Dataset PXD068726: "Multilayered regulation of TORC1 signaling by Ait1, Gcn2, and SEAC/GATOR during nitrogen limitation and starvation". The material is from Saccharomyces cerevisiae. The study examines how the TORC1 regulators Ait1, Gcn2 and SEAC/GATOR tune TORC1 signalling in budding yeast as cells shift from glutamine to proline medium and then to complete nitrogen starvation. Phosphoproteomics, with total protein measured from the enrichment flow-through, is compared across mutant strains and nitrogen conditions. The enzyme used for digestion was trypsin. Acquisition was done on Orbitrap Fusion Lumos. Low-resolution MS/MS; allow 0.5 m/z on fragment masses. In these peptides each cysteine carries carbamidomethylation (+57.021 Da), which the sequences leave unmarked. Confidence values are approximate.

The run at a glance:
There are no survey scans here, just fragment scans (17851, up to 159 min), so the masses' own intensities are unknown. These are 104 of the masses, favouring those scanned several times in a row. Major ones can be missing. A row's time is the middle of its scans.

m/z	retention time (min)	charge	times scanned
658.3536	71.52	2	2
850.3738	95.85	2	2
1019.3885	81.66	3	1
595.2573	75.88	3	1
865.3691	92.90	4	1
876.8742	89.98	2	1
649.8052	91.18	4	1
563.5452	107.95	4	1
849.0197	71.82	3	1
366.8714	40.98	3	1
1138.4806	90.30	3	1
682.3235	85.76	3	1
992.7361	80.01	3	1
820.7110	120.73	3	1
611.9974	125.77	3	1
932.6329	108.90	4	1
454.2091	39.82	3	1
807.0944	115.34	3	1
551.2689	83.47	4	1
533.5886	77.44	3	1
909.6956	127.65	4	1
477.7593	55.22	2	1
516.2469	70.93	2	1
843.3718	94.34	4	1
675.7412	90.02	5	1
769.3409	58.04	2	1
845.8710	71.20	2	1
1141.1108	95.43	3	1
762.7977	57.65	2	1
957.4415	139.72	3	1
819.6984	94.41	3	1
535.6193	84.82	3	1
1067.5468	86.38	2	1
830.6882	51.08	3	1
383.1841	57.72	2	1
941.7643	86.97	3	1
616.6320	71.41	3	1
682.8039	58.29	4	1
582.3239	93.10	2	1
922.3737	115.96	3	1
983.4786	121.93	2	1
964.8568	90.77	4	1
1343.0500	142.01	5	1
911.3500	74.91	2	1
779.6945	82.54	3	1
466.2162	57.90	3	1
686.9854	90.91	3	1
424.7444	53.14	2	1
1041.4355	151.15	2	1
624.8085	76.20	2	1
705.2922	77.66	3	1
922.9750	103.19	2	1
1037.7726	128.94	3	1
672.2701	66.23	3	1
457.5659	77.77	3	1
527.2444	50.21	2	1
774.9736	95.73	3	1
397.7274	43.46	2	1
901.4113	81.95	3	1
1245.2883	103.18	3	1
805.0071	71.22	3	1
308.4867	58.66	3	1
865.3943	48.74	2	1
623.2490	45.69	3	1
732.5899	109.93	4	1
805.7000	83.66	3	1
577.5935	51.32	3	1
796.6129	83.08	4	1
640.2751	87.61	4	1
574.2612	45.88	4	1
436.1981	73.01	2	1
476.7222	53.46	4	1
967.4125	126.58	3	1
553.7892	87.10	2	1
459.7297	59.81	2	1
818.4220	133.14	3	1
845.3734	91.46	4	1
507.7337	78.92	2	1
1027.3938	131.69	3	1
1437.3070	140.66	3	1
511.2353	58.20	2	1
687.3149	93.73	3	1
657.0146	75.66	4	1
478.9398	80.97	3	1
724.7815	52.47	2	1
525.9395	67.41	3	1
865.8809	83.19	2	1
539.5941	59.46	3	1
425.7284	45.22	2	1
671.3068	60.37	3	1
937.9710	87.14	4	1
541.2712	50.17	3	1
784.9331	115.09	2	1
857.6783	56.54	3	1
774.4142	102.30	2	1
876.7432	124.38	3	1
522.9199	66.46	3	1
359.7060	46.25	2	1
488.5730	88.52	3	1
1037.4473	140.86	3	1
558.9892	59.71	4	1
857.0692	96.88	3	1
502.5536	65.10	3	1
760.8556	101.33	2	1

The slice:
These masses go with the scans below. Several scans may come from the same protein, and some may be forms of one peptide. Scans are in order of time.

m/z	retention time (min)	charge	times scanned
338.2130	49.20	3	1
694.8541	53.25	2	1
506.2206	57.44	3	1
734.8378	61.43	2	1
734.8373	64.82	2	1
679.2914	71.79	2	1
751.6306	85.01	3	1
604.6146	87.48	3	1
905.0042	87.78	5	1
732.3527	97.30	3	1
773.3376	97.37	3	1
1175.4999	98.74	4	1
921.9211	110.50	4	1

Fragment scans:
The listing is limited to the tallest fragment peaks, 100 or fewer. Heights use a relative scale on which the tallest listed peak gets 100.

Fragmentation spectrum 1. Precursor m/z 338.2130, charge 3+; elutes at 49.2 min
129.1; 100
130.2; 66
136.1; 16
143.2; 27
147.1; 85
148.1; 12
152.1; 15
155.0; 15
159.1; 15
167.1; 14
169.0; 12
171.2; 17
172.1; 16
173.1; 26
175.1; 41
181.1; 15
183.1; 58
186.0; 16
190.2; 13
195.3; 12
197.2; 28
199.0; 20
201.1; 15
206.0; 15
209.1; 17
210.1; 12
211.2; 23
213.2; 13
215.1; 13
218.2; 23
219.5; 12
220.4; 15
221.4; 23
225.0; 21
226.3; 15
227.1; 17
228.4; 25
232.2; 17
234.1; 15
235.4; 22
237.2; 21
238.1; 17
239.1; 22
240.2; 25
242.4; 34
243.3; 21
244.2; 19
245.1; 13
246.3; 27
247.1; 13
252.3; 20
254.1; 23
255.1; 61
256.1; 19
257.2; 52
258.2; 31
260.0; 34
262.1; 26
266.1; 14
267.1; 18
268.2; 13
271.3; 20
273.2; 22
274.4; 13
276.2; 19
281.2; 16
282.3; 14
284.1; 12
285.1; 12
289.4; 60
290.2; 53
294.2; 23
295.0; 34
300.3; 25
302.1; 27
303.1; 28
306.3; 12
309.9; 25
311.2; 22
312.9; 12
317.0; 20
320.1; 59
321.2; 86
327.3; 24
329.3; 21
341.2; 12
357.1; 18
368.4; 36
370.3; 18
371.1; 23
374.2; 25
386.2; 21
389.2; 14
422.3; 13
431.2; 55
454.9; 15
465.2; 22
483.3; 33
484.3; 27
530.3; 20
Potential peptides:
1. SGKPLVGGGIK: 0.99
From: Translation machinery-associated protein 7 (TMA7, Q3E764)
Marked peaks: 147.1 (y1); 260.0 (y2); 374.2 (y4); 431.2 (y5); 530.3 (y6); 273.2 (b3); 483.3 (b5); 242.4 (b5^2); 320.1 (b7^2); 129.1 (y1-H2O)

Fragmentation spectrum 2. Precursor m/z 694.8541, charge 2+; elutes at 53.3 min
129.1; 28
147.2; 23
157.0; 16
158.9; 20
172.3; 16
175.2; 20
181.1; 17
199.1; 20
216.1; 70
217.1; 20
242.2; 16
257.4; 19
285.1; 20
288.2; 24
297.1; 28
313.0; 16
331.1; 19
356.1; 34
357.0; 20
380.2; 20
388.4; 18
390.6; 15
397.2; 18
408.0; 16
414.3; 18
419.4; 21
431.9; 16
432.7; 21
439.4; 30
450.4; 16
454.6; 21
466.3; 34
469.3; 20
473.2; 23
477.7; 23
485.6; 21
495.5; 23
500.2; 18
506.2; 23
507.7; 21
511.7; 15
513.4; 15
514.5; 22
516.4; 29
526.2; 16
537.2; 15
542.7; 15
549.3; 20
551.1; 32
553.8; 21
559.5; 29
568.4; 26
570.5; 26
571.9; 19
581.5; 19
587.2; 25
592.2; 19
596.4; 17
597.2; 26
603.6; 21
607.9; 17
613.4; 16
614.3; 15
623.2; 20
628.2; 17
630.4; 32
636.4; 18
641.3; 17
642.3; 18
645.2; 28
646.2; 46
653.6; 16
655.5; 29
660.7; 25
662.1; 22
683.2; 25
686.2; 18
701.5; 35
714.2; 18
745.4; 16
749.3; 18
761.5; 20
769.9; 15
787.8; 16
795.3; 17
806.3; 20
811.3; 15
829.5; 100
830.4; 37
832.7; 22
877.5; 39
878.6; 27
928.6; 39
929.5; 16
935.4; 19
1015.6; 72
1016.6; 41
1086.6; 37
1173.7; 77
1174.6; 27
Potential peptides:
1. SQSASVQNANNLR: 0.99
From: Glutamine sensor PIB2 (PIB2, P53191)
Marked peaks: 175.2 (y1); 288.2 (y2); 516.4 (y4); 701.5 (y6); 829.5 (y7); 928.6 (y8); 1015.6 (y9); 1086.6 (y10); 1173.7 (y11); 216.1 (b2); 199.1 (b2-NH3); 285.1 (b3-H2O); 356.1 (b4-H2O); 686.2 (prec-H2O^2); 830.4 (y7 isotope); 929.5 (y8 isotope); 1016.6 (y9 isotope); 1174.6 (y11 isotope)

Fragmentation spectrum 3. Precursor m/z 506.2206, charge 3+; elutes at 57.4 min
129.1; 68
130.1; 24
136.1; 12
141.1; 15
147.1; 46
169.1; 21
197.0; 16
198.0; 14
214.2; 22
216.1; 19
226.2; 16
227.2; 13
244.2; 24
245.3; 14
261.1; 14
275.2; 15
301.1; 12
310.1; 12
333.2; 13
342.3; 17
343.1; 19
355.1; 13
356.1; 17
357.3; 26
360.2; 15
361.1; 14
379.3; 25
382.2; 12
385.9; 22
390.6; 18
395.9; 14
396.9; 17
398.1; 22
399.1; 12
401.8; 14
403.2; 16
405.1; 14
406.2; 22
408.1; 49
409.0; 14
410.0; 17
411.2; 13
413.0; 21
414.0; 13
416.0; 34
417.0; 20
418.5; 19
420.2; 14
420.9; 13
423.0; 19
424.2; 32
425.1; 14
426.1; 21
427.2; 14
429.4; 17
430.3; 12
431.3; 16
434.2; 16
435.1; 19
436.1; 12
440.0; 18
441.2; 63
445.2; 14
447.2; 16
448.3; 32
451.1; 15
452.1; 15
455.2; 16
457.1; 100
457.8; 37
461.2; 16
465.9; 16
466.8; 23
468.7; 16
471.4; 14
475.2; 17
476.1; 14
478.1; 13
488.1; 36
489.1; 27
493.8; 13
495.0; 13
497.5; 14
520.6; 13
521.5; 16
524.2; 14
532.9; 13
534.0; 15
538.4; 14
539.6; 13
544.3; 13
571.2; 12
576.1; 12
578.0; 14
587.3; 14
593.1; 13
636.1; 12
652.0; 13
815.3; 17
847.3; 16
Potential peptides: unidentified

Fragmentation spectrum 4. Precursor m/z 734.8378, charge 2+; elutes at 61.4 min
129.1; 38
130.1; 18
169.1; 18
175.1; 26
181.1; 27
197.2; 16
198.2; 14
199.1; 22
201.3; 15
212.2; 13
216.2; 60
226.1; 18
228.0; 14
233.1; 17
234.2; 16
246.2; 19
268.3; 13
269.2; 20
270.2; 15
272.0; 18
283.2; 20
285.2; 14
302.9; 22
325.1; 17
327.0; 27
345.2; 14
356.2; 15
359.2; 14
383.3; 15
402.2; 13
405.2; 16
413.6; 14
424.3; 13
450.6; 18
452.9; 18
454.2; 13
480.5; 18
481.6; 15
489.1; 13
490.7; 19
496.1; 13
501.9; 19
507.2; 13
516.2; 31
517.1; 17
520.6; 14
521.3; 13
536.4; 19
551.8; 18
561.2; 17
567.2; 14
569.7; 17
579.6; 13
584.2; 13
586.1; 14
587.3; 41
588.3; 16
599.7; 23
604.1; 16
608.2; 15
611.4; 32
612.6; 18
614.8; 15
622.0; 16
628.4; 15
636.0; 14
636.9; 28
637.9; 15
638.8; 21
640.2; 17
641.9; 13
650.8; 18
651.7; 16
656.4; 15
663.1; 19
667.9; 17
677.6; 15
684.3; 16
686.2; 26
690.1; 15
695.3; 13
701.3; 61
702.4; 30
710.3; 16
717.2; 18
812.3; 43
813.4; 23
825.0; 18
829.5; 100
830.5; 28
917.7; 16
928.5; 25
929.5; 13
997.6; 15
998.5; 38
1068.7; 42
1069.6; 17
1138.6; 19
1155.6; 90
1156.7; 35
Relative to scan 2, this peptide measures about 79.97 Da heavier. Recurring here: scan 2's b2, y1, y4, y6, y7 and y8.
Potential peptides:
1. SQSAS[+79.9663]VQNANNLR: 0.50
2. SQS[+79.9663]ASVQNANNLR: 0.45
Too few site-determining ions to place the modification firmly.
From: Glutamine sensor PIB2 (PIB2, P53191)
Marked peaks, assuming the first: 175.1 (y1); 402.2 (y3); 516.2 (y4); 587.3 (y5); 701.3 (y6); 829.5 (y7); 928.5 (y8); 216.2 (b2); 302.9 (b3); 640.2 (b6); 997.6 (y9-H3PO4); 1068.7 (y10-H3PO4); 1155.6 (y11-H3PO4); 199.1 (b2-NH3); 285.2 (b3-H2O); 356.2 (b4-H2O); 588.3 (y5 isotope); 702.4 (y6 isotope); 830.5 (y7 isotope); 929.5 (y8 isotope); 1069.6 (y10-H3PO4 isotope); 1156.7 (y11-H3PO4 isotope)

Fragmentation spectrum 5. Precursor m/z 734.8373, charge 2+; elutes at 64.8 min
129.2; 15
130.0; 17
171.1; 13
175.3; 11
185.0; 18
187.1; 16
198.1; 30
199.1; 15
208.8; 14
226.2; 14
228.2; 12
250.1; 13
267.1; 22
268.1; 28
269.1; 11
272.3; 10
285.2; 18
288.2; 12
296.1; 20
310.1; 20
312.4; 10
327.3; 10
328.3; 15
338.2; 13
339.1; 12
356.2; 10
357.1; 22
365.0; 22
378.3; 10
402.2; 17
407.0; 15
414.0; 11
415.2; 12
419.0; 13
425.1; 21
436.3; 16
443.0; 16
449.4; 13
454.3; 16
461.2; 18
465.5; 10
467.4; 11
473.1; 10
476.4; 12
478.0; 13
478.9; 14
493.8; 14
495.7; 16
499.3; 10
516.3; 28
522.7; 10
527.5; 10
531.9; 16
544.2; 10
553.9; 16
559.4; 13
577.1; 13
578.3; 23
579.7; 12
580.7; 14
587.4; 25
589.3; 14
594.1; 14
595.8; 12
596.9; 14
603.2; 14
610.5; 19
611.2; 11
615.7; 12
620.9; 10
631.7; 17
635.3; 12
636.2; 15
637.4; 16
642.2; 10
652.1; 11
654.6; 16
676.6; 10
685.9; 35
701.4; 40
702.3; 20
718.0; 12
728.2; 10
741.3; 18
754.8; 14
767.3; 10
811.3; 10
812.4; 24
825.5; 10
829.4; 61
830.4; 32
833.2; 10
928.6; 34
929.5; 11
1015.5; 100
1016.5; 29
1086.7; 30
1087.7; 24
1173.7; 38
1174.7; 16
Relative to scan 2, the neutral mass is about 79.97 Da heavier. The peaks in common include scan 2's y2, y4, y6, y7, y8, y9, y10 and y11. Shifted by that mass: that scan's b2 to 296.1.
Potential peptides:
1. S[+79.9663]QSASVQNANNLR: 0.75
2. SQS[+79.9663]ASVQNANNLR: 0.20
Too few site-determining ions to place the modification firmly.
From: Glutamine sensor PIB2 (PIB2, P53191)
Marked peaks, assuming the first: 175.3 (y1); 288.2 (y2); 402.2 (y3); 516.3 (y4); 587.4 (y5); 701.4 (y6); 829.4 (y7); 415.2 (y7^2); 928.6 (y8); 1015.5 (y9); 1086.7 (y10); 1173.7 (y11); 296.1 (b2); 198.1 (b2-H3PO4); 285.2 (b3-H3PO4); 356.2 (b4-H3PO4); 436.3 (b4-H2O); 268.1 (a2); 499.3 (y4-NH3 or y9-H2O^2); 685.9 (prec-H3PO4^2); 702.3 (y6 isotope); 830.4 (y7 isotope); 929.5 (y8 isotope); 1016.5 (y9 isotope); 1087.7 (y10 isotope); 1174.7 (y11 isotope)

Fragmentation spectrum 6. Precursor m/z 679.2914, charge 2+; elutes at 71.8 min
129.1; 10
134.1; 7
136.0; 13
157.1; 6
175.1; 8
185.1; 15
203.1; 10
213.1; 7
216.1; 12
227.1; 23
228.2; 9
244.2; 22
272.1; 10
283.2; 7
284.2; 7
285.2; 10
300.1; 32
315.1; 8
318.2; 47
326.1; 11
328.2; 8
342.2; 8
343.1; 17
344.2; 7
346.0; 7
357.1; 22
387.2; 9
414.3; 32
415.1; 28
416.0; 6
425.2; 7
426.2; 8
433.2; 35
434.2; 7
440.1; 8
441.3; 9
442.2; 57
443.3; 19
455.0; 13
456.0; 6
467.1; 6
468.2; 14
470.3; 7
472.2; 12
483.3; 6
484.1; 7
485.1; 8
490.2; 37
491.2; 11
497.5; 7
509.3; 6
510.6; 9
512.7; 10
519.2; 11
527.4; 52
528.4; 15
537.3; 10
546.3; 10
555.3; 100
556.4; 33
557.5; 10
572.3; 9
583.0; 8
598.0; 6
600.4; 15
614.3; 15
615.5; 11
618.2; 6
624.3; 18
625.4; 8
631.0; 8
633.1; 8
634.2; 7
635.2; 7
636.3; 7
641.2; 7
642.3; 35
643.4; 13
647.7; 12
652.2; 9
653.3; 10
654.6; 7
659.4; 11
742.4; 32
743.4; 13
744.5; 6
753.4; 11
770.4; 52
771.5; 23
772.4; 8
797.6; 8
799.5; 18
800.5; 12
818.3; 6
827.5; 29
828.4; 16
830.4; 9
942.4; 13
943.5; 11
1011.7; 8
Potential peptides:
1. SRVVLSQGDS[+79.9663]DD: 0.99
From: Topoisomerase 1-associated factor 1 (TOF1, P53840)
Marked peaks: 134.1 (y1); 416.0 (y3); 244.2 (b2); 343.1 (b3); 442.2 (b4); 555.3 (b5); 642.3 (b6); 770.4 (b7); 827.5 (b8); 942.4 (b9); 318.2 (y3-H3PO4); 433.2 (y4-H3PO4); 490.2 (y5-H3PO4); 618.2 (y6-H3PO4); 818.3 (y8-H3PO4); 227.1 (b2-NH3); 326.1 (b3-NH3); 425.2 (b4-NH3); 537.3 (b5-H2O); 624.3 (b6-H2O); 753.4 (b7-NH3); 216.1 (a2); 315.1 (a3); 799.5 (a8); 414.3 (a4 or b8^2); 434.2 (y4-H3PO4 isotope); 443.3 (b4 isotope); 491.2 (y5-H3PO4 isotope); 556.4 (b5 isotope); 625.4 (b6-H2O isotope); 643.4 (b6 isotope); 771.5 (b7 isotope); 828.4 (b8 isotope)

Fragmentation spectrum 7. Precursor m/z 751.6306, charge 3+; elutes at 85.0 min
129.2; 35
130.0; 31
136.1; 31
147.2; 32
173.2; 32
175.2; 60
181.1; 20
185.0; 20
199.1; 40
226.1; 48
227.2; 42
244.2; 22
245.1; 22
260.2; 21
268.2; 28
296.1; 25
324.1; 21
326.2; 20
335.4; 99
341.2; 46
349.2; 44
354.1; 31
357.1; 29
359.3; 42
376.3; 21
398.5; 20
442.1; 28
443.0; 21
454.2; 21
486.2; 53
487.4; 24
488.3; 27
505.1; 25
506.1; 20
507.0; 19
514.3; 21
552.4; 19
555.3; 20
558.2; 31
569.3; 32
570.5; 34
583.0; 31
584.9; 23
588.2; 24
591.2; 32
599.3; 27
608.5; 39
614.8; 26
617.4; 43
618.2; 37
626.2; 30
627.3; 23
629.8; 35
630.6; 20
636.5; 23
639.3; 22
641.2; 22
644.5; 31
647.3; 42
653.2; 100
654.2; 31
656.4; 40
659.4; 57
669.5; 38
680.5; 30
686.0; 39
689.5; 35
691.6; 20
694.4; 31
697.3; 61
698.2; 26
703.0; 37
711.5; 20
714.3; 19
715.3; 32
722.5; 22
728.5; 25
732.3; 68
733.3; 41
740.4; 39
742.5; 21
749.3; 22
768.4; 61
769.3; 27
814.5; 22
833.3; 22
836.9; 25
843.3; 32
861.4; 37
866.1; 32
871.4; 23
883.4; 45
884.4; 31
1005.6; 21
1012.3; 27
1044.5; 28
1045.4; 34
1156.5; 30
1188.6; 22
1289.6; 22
Potential peptides:
1. RSLEAS[+79.9663]AADES[+79.9663]DEDEEAIR: 0.99
From: Topoisomerase 1-associated factor 1 (TOF1, P53840)
Marked peaks: 175.2 (y1); 359.3 (y3); 488.3 (y4); 617.4 (y5); 732.3 (y6); 861.4 (y7); 694.4 (y11^2); 1005.6 (y17^2); 244.2 (b2); 357.1 (b3); 486.2 (b4); 398.5 (b7^2); 639.3 (b11^2); 883.4 (b15^2); 341.2 (y3-H2O); 599.3 (y5-H2O); 714.3 (y6-H2O); 1289.6 (y11-H3PO4); 226.1 (b2-H2O); 349.2 (b7-H3PO4^2); 768.4 (b8-H3PO4); 129.2 (a1); 733.3 (y6 isotope); 769.3 (b8-H3PO4 isotope)

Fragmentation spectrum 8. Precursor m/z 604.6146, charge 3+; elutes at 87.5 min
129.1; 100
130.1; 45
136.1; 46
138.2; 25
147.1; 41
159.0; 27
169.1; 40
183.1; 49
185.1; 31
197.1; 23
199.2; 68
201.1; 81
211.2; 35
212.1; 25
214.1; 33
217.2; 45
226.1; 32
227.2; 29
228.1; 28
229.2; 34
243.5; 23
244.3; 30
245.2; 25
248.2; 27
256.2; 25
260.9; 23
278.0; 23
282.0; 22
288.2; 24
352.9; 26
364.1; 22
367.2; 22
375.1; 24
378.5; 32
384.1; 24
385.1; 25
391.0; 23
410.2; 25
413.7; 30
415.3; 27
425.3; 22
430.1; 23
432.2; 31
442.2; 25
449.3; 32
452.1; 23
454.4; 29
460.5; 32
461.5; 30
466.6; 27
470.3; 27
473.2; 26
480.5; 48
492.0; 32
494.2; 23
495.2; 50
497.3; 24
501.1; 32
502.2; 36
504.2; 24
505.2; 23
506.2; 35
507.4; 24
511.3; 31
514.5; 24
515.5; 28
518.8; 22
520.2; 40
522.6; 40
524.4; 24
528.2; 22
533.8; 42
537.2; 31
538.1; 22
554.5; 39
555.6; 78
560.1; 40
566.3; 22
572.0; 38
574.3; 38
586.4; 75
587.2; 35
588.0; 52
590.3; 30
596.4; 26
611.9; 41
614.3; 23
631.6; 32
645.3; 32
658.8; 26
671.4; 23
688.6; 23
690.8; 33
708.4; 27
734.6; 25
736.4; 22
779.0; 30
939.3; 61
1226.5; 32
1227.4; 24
Potential peptides:
1. EVIIMSTVCDHCGYK: 0.90
From: Zinc finger chaperone ZPR1 (ZPR1, P53303)
Marked peaks: 147.1 (y1); 367.2 (y3); 939.3 (y7); 470.3 (y7^2); 1226.5 (y10); 229.2 (b2); 586.4 (b5); 129.1 (y1-H2O); 201.1 (a2); 136.1 (imm(Y)); 1227.4 (y10 isotope)

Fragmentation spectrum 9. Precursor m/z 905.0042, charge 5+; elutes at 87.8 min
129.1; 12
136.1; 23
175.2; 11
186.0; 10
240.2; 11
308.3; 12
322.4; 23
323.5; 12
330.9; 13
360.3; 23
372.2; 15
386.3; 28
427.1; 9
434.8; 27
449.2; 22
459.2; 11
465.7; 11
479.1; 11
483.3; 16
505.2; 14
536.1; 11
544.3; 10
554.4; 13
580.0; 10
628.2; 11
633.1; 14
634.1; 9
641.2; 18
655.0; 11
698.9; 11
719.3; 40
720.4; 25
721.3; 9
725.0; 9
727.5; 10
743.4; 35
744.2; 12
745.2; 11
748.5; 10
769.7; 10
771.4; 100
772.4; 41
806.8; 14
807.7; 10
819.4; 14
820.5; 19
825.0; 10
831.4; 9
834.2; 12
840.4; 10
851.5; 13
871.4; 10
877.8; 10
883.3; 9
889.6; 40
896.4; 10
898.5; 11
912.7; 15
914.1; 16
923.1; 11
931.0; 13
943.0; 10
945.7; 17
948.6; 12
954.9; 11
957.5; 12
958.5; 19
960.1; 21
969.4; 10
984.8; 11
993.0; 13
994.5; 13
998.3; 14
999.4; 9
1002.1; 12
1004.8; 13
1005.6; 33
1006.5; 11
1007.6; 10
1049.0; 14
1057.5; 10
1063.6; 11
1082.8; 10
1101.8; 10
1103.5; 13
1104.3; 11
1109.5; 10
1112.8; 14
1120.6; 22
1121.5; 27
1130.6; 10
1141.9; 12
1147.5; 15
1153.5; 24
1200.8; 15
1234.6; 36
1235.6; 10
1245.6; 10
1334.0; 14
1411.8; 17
Potential peptides:
1. YERPPQPPPAYDPNHRPPS[+79.9663]S[+79.9663]SENSAAANVNDGQTPYHFR: 0.15
2. YERPPQPPPAYDPNHRPPSSS[+79.9663]ENS[+79.9663]AAANVNDGQTPYHFR: 0.15
3. YERPPQPPPAYDPNHRPPSS[+79.9663]S[+79.9663]ENSAAANVNDGQTPYHFR: 0.15
4. YERPPQPPPAYDPNHRPPS[+79.9663]SSENS[+79.9663]AAANVNDGQTPYHFR: 0.15
Too few site-determining ions to place the modification firmly.
From: Protein PNS1 (PNS1, Q12412), if the peptide is right
Marked peaks, assuming the first: 175.2 (y1); 459.2 (y3); 719.3 (y5); 820.5 (y6); 948.6 (y7); 1005.6 (y8); 1120.6 (y9); 1234.6 (y10); 449.2 (b3); 771.4 (b6); 386.3 (b6^2); 434.8 (b7^2); 483.3 (b8^2); 1411.8 (b12); 958.5 (b16^2); 322.4 (y2 or b5^2); 743.4 (y20-H2O^3 or a6); 136.1 (imm(Y)); 772.4 (b6 isotope); 1006.5 (y8 isotope); 1235.6 (y10 isotope)

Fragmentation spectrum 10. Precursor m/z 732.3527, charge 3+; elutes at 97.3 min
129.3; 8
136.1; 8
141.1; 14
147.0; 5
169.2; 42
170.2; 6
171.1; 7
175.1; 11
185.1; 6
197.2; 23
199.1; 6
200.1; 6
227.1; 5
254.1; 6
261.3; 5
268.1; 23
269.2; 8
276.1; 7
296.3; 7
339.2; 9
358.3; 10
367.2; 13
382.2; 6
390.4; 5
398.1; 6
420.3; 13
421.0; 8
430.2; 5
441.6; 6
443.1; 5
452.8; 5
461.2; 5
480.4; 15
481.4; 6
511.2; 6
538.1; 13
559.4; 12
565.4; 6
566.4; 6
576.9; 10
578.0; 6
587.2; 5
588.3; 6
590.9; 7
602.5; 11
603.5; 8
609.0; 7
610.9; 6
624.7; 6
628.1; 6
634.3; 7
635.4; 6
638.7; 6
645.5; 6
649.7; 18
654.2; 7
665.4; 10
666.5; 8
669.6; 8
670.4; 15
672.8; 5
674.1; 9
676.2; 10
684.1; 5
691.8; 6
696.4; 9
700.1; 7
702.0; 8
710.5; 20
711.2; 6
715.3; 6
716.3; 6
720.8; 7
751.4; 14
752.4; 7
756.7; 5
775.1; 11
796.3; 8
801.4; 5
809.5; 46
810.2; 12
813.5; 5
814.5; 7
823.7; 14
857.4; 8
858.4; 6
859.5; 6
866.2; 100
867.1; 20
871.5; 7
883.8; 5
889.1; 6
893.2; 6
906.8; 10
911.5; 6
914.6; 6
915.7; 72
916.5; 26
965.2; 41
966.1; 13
Potential peptides:
1. APVVIS[+79.9663]ESEEDEDRVAITR: 0.90
2. APVVISES[+79.9663]EEDEDRVAITR: 0.10
Too few site-determining ions to place the modification firmly.
From: General transcription and DNA repair factor IIH subunit SSL1 (SSL1, Q04673)
Marked peaks, assuming the first: 175.1 (y1); 276.1 (y2); 559.4 (y5); 358.3 (y6^2); 538.1 (y9^2); 602.5 (y10^2); 710.5 (y12^2); 775.1 (y13^2); 169.2 (b2); 268.1 (b3); 367.2 (b4); 480.4 (b5); 813.5 (y7-NH3); 809.5 (y14-H3PO4^2); 866.2 (y15-H3PO4^2); 915.7 (y16-H3PO4^2); 634.3 (b12-H3PO4^2); 691.8 (b13-H3PO4^2); 911.5 (b17-H3PO4^2); 141.1 (a2); 339.2 (a4); 481.4 (b5 isotope)

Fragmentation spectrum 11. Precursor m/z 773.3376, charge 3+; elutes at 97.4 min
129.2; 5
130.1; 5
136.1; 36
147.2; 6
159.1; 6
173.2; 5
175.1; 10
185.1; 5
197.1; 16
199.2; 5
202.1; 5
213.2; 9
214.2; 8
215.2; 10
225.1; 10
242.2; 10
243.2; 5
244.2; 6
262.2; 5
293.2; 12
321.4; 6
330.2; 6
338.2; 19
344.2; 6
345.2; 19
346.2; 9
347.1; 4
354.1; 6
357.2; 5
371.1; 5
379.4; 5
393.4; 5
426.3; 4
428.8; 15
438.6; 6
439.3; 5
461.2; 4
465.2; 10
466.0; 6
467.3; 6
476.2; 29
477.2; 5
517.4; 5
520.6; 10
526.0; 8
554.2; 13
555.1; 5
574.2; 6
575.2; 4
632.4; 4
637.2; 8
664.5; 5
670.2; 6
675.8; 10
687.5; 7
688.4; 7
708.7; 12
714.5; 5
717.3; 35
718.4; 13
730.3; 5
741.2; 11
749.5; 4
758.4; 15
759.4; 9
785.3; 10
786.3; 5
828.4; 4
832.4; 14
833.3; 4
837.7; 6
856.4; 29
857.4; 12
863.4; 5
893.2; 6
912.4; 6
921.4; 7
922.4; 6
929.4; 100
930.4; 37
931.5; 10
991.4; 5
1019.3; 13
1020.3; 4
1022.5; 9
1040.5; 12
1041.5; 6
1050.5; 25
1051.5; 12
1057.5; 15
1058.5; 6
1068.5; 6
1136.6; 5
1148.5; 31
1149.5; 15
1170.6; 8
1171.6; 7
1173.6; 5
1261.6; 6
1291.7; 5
Potential peptides:
1. RSYS[+79.9663]PNAYEIQPDYSEYR: 0.90
2. RS[+79.9663]YSPNAYEIQPDYSEYR: 0.10
Too few site-determining ions to place the modification firmly.
From: Type 1 phosphatases regulator YPI1 (YPI1, P43587)
Marked peaks, assuming the first: 175.1 (y1); 338.2 (y2); 554.2 (y4); 717.3 (y5); 832.4 (y6); 929.4 (y7); 465.2 (y7^2); 1057.5 (y8); 1170.6 (y9); 244.2 (b2); 574.2 (b4); 785.3 (b6); 856.4 (b7); 428.8 (b7^2); 1019.3 (b8); 1148.5 (b9); 1261.6 (b10); 912.4 (y7-NH3); 1040.5 (y8-NH3); 476.2 (b4-H3PO4); 344.2 (b6-H3PO4^2); 758.4 (b7-H3PO4); 921.4 (b8-H3PO4); 461.2 (b8-H3PO4^2); 1050.5 (b9-H3PO4); 526.0 (b9-H3PO4^2); 129.2 (a1); 136.1 (imm(Y)); 477.2 (b4-H3PO4 isotope); 555.1 (y4 isotope); 718.4 (y5 isotope); 759.4 (b7-H3PO4 isotope); 786.3 (b6 isotope); 833.3 (y6 isotope); 857.4 (b7 isotope); 930.4 (y7 isotope); 1020.3 (b8 isotope); 1041.5 (y8-NH3 isotope); 1051.5 (b9-H3PO4 isotope); 1058.5 (y8 isotope); 1149.5 (b9 isotope); 1171.6 (y9 isotope)

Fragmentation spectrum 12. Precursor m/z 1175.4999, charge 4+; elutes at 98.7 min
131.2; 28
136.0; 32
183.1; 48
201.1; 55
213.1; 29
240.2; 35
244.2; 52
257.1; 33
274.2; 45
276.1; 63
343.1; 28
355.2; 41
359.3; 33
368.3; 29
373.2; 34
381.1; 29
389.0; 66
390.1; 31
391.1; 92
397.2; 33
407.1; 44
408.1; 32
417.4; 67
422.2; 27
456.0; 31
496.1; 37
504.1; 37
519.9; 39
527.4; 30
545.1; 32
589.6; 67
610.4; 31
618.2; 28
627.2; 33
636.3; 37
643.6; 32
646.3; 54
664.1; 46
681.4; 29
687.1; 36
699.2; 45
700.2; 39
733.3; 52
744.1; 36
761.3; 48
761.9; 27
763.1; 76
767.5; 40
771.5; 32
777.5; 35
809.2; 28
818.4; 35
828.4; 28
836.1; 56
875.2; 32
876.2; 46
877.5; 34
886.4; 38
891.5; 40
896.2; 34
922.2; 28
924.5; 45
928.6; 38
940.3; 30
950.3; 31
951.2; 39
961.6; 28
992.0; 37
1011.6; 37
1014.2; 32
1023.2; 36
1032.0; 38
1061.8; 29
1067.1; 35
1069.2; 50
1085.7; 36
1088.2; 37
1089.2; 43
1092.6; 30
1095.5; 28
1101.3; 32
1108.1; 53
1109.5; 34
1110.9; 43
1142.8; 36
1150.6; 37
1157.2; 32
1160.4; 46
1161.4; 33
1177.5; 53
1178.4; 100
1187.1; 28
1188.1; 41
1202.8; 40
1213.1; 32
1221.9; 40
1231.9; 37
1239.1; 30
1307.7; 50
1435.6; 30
Potential peptides:
1. ICDDCLVEYENLSTTNHNANTNEDNINVEEGEDDDNDNRK at M+1: 0.80
From: Glutamine sensor PIB2 (PIB2, P53191), if the peptide is right
Marked peaks: 417.4 (y3); 646.3 (y5); 761.3 (y6); 381.1 (y6^2); 1435.6 (y12); 274.2 (b2); 389.0 (b3); 504.1 (b4); 664.1 (b5); 876.2 (y7 or b7); 1177.5 (y10 or y31^3); 136.0 (imm(Y))

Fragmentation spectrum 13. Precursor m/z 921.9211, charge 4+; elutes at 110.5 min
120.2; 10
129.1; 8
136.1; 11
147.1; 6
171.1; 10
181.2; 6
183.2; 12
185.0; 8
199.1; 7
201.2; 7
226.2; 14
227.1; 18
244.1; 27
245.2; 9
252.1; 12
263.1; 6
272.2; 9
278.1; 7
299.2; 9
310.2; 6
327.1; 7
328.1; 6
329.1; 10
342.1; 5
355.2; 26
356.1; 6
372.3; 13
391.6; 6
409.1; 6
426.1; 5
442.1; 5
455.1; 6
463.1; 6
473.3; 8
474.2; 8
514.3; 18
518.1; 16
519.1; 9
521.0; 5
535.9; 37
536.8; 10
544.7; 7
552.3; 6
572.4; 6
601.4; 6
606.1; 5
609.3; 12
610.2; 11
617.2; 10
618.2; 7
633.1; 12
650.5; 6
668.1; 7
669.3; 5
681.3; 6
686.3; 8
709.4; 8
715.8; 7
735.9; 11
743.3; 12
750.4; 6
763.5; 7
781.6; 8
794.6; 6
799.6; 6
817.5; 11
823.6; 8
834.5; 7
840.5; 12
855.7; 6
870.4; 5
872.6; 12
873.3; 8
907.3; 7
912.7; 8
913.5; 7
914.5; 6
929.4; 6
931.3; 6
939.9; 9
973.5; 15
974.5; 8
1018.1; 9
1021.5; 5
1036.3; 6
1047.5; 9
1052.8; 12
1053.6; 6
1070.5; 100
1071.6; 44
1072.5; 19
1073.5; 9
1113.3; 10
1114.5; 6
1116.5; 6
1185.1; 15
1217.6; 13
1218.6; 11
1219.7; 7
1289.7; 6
Potential peptides:
1. QDQYYNLNSKTSGAPIGS[+79.9663]FDEAFPTENDNKPR at M+1: 0.60
2. QDQYYNLNS[+79.9663]KTSGAPIGSFDEAFPTENDNKPR at M+1: 0.10
3. QDQYYNLNSKTS[+79.9663]GAPIGSFDEAFPTENDNKPR at M+1: 0.10
4. QDQYYNLNSKT[+79.9663]SGAPIGSFDEAFPTENDNKPR at M+1: 0.10
Too few site-determining ions to place the modification firmly.
From: Protein PNS1 (PNS1, Q12412)
Marked peaks, assuming the first: 272.2 (y2); 514.3 (y4); 743.3 (y6); 973.5 (y8); 1070.5 (y9); 535.9 (y9^2); 1217.6 (y10); 609.3 (y10^2); 709.4 (y12^2); 840.5 (y14^2); 244.1 (b2); 750.4 (b13^2); 834.5 (b15^2); 226.2 (b2-H2O); 227.1 (b2-NH3); 355.2 (b3-NH3); 518.1 (b4-NH3); 681.3 (b5-NH3); 1021.5 (b8-H2O); 1185.1 (b22-H3PO4^2); 372.3 (b3 or y6^2); 120.2 (imm(F)); 136.1 (imm(Y)); 356.1 (b3-NH3 isotope); 974.5 (y8 isotope); 1071.6 (y9 isotope); 1218.6 (y10 isotope)

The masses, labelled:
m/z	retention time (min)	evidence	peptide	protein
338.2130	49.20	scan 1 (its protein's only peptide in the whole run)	SGKPLVGGGIK	TMA7 (rests on one peptide)
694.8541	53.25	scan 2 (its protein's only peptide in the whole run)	SQSASVQNANNLR	PIB2 (rests on one peptide)
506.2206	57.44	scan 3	not assigned	-
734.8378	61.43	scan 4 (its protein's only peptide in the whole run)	SQSAS[+79.9663]VQNANNLR (site uncertain)	PIB2 (rests on one peptide)
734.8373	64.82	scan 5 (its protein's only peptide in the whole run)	S[+79.9663]QSASVQNANNLR (site uncertain)	PIB2 (rests on one peptide)
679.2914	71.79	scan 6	SRVVLSQGDS[+79.9663]DD	TOF1
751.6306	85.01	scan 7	RSLEAS[+79.9663]AADES[+79.9663]DEDEEAIR	TOF1
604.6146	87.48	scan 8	EVIIMSTVCDHCGYK	ZPR1
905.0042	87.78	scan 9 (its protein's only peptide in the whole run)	YERPPQPPPAYDPNHRPPS[+79.9663]S[+79.9663]SENSAAANVNDGQTPYHFR (only a guess)	PNS1, if the peptide is right (rests on one peptide)
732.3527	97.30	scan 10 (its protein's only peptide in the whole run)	APVVIS[+79.9663]ESEEDEDRVAITR (site uncertain)	SSL1 (rests on one peptide)
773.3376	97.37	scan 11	RSYS[+79.9663]PNAYEIQPDYSEYR (site uncertain)	YPI1
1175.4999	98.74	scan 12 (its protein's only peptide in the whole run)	ICDDCLVEYENLSTTNHNANTNEDNINVEEGEDDDNDNRK at M+1 (uncertain)	PIB2, if the peptide is right (rests on one peptide)
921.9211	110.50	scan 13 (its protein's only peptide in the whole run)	QDQYYNLNSKTSGAPIGS[+79.9663]FDEAFPTENDNKPR at M+1 (site uncertain)	PNS1 (rests on one peptide)

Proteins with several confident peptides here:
- Scans 6 and 7: 2 peptides of Topoisomerase 1-associated factor 1 (TOF1, P53840). These scans cover residues 1203-1221 and 1227-1238 of its 1238 residues.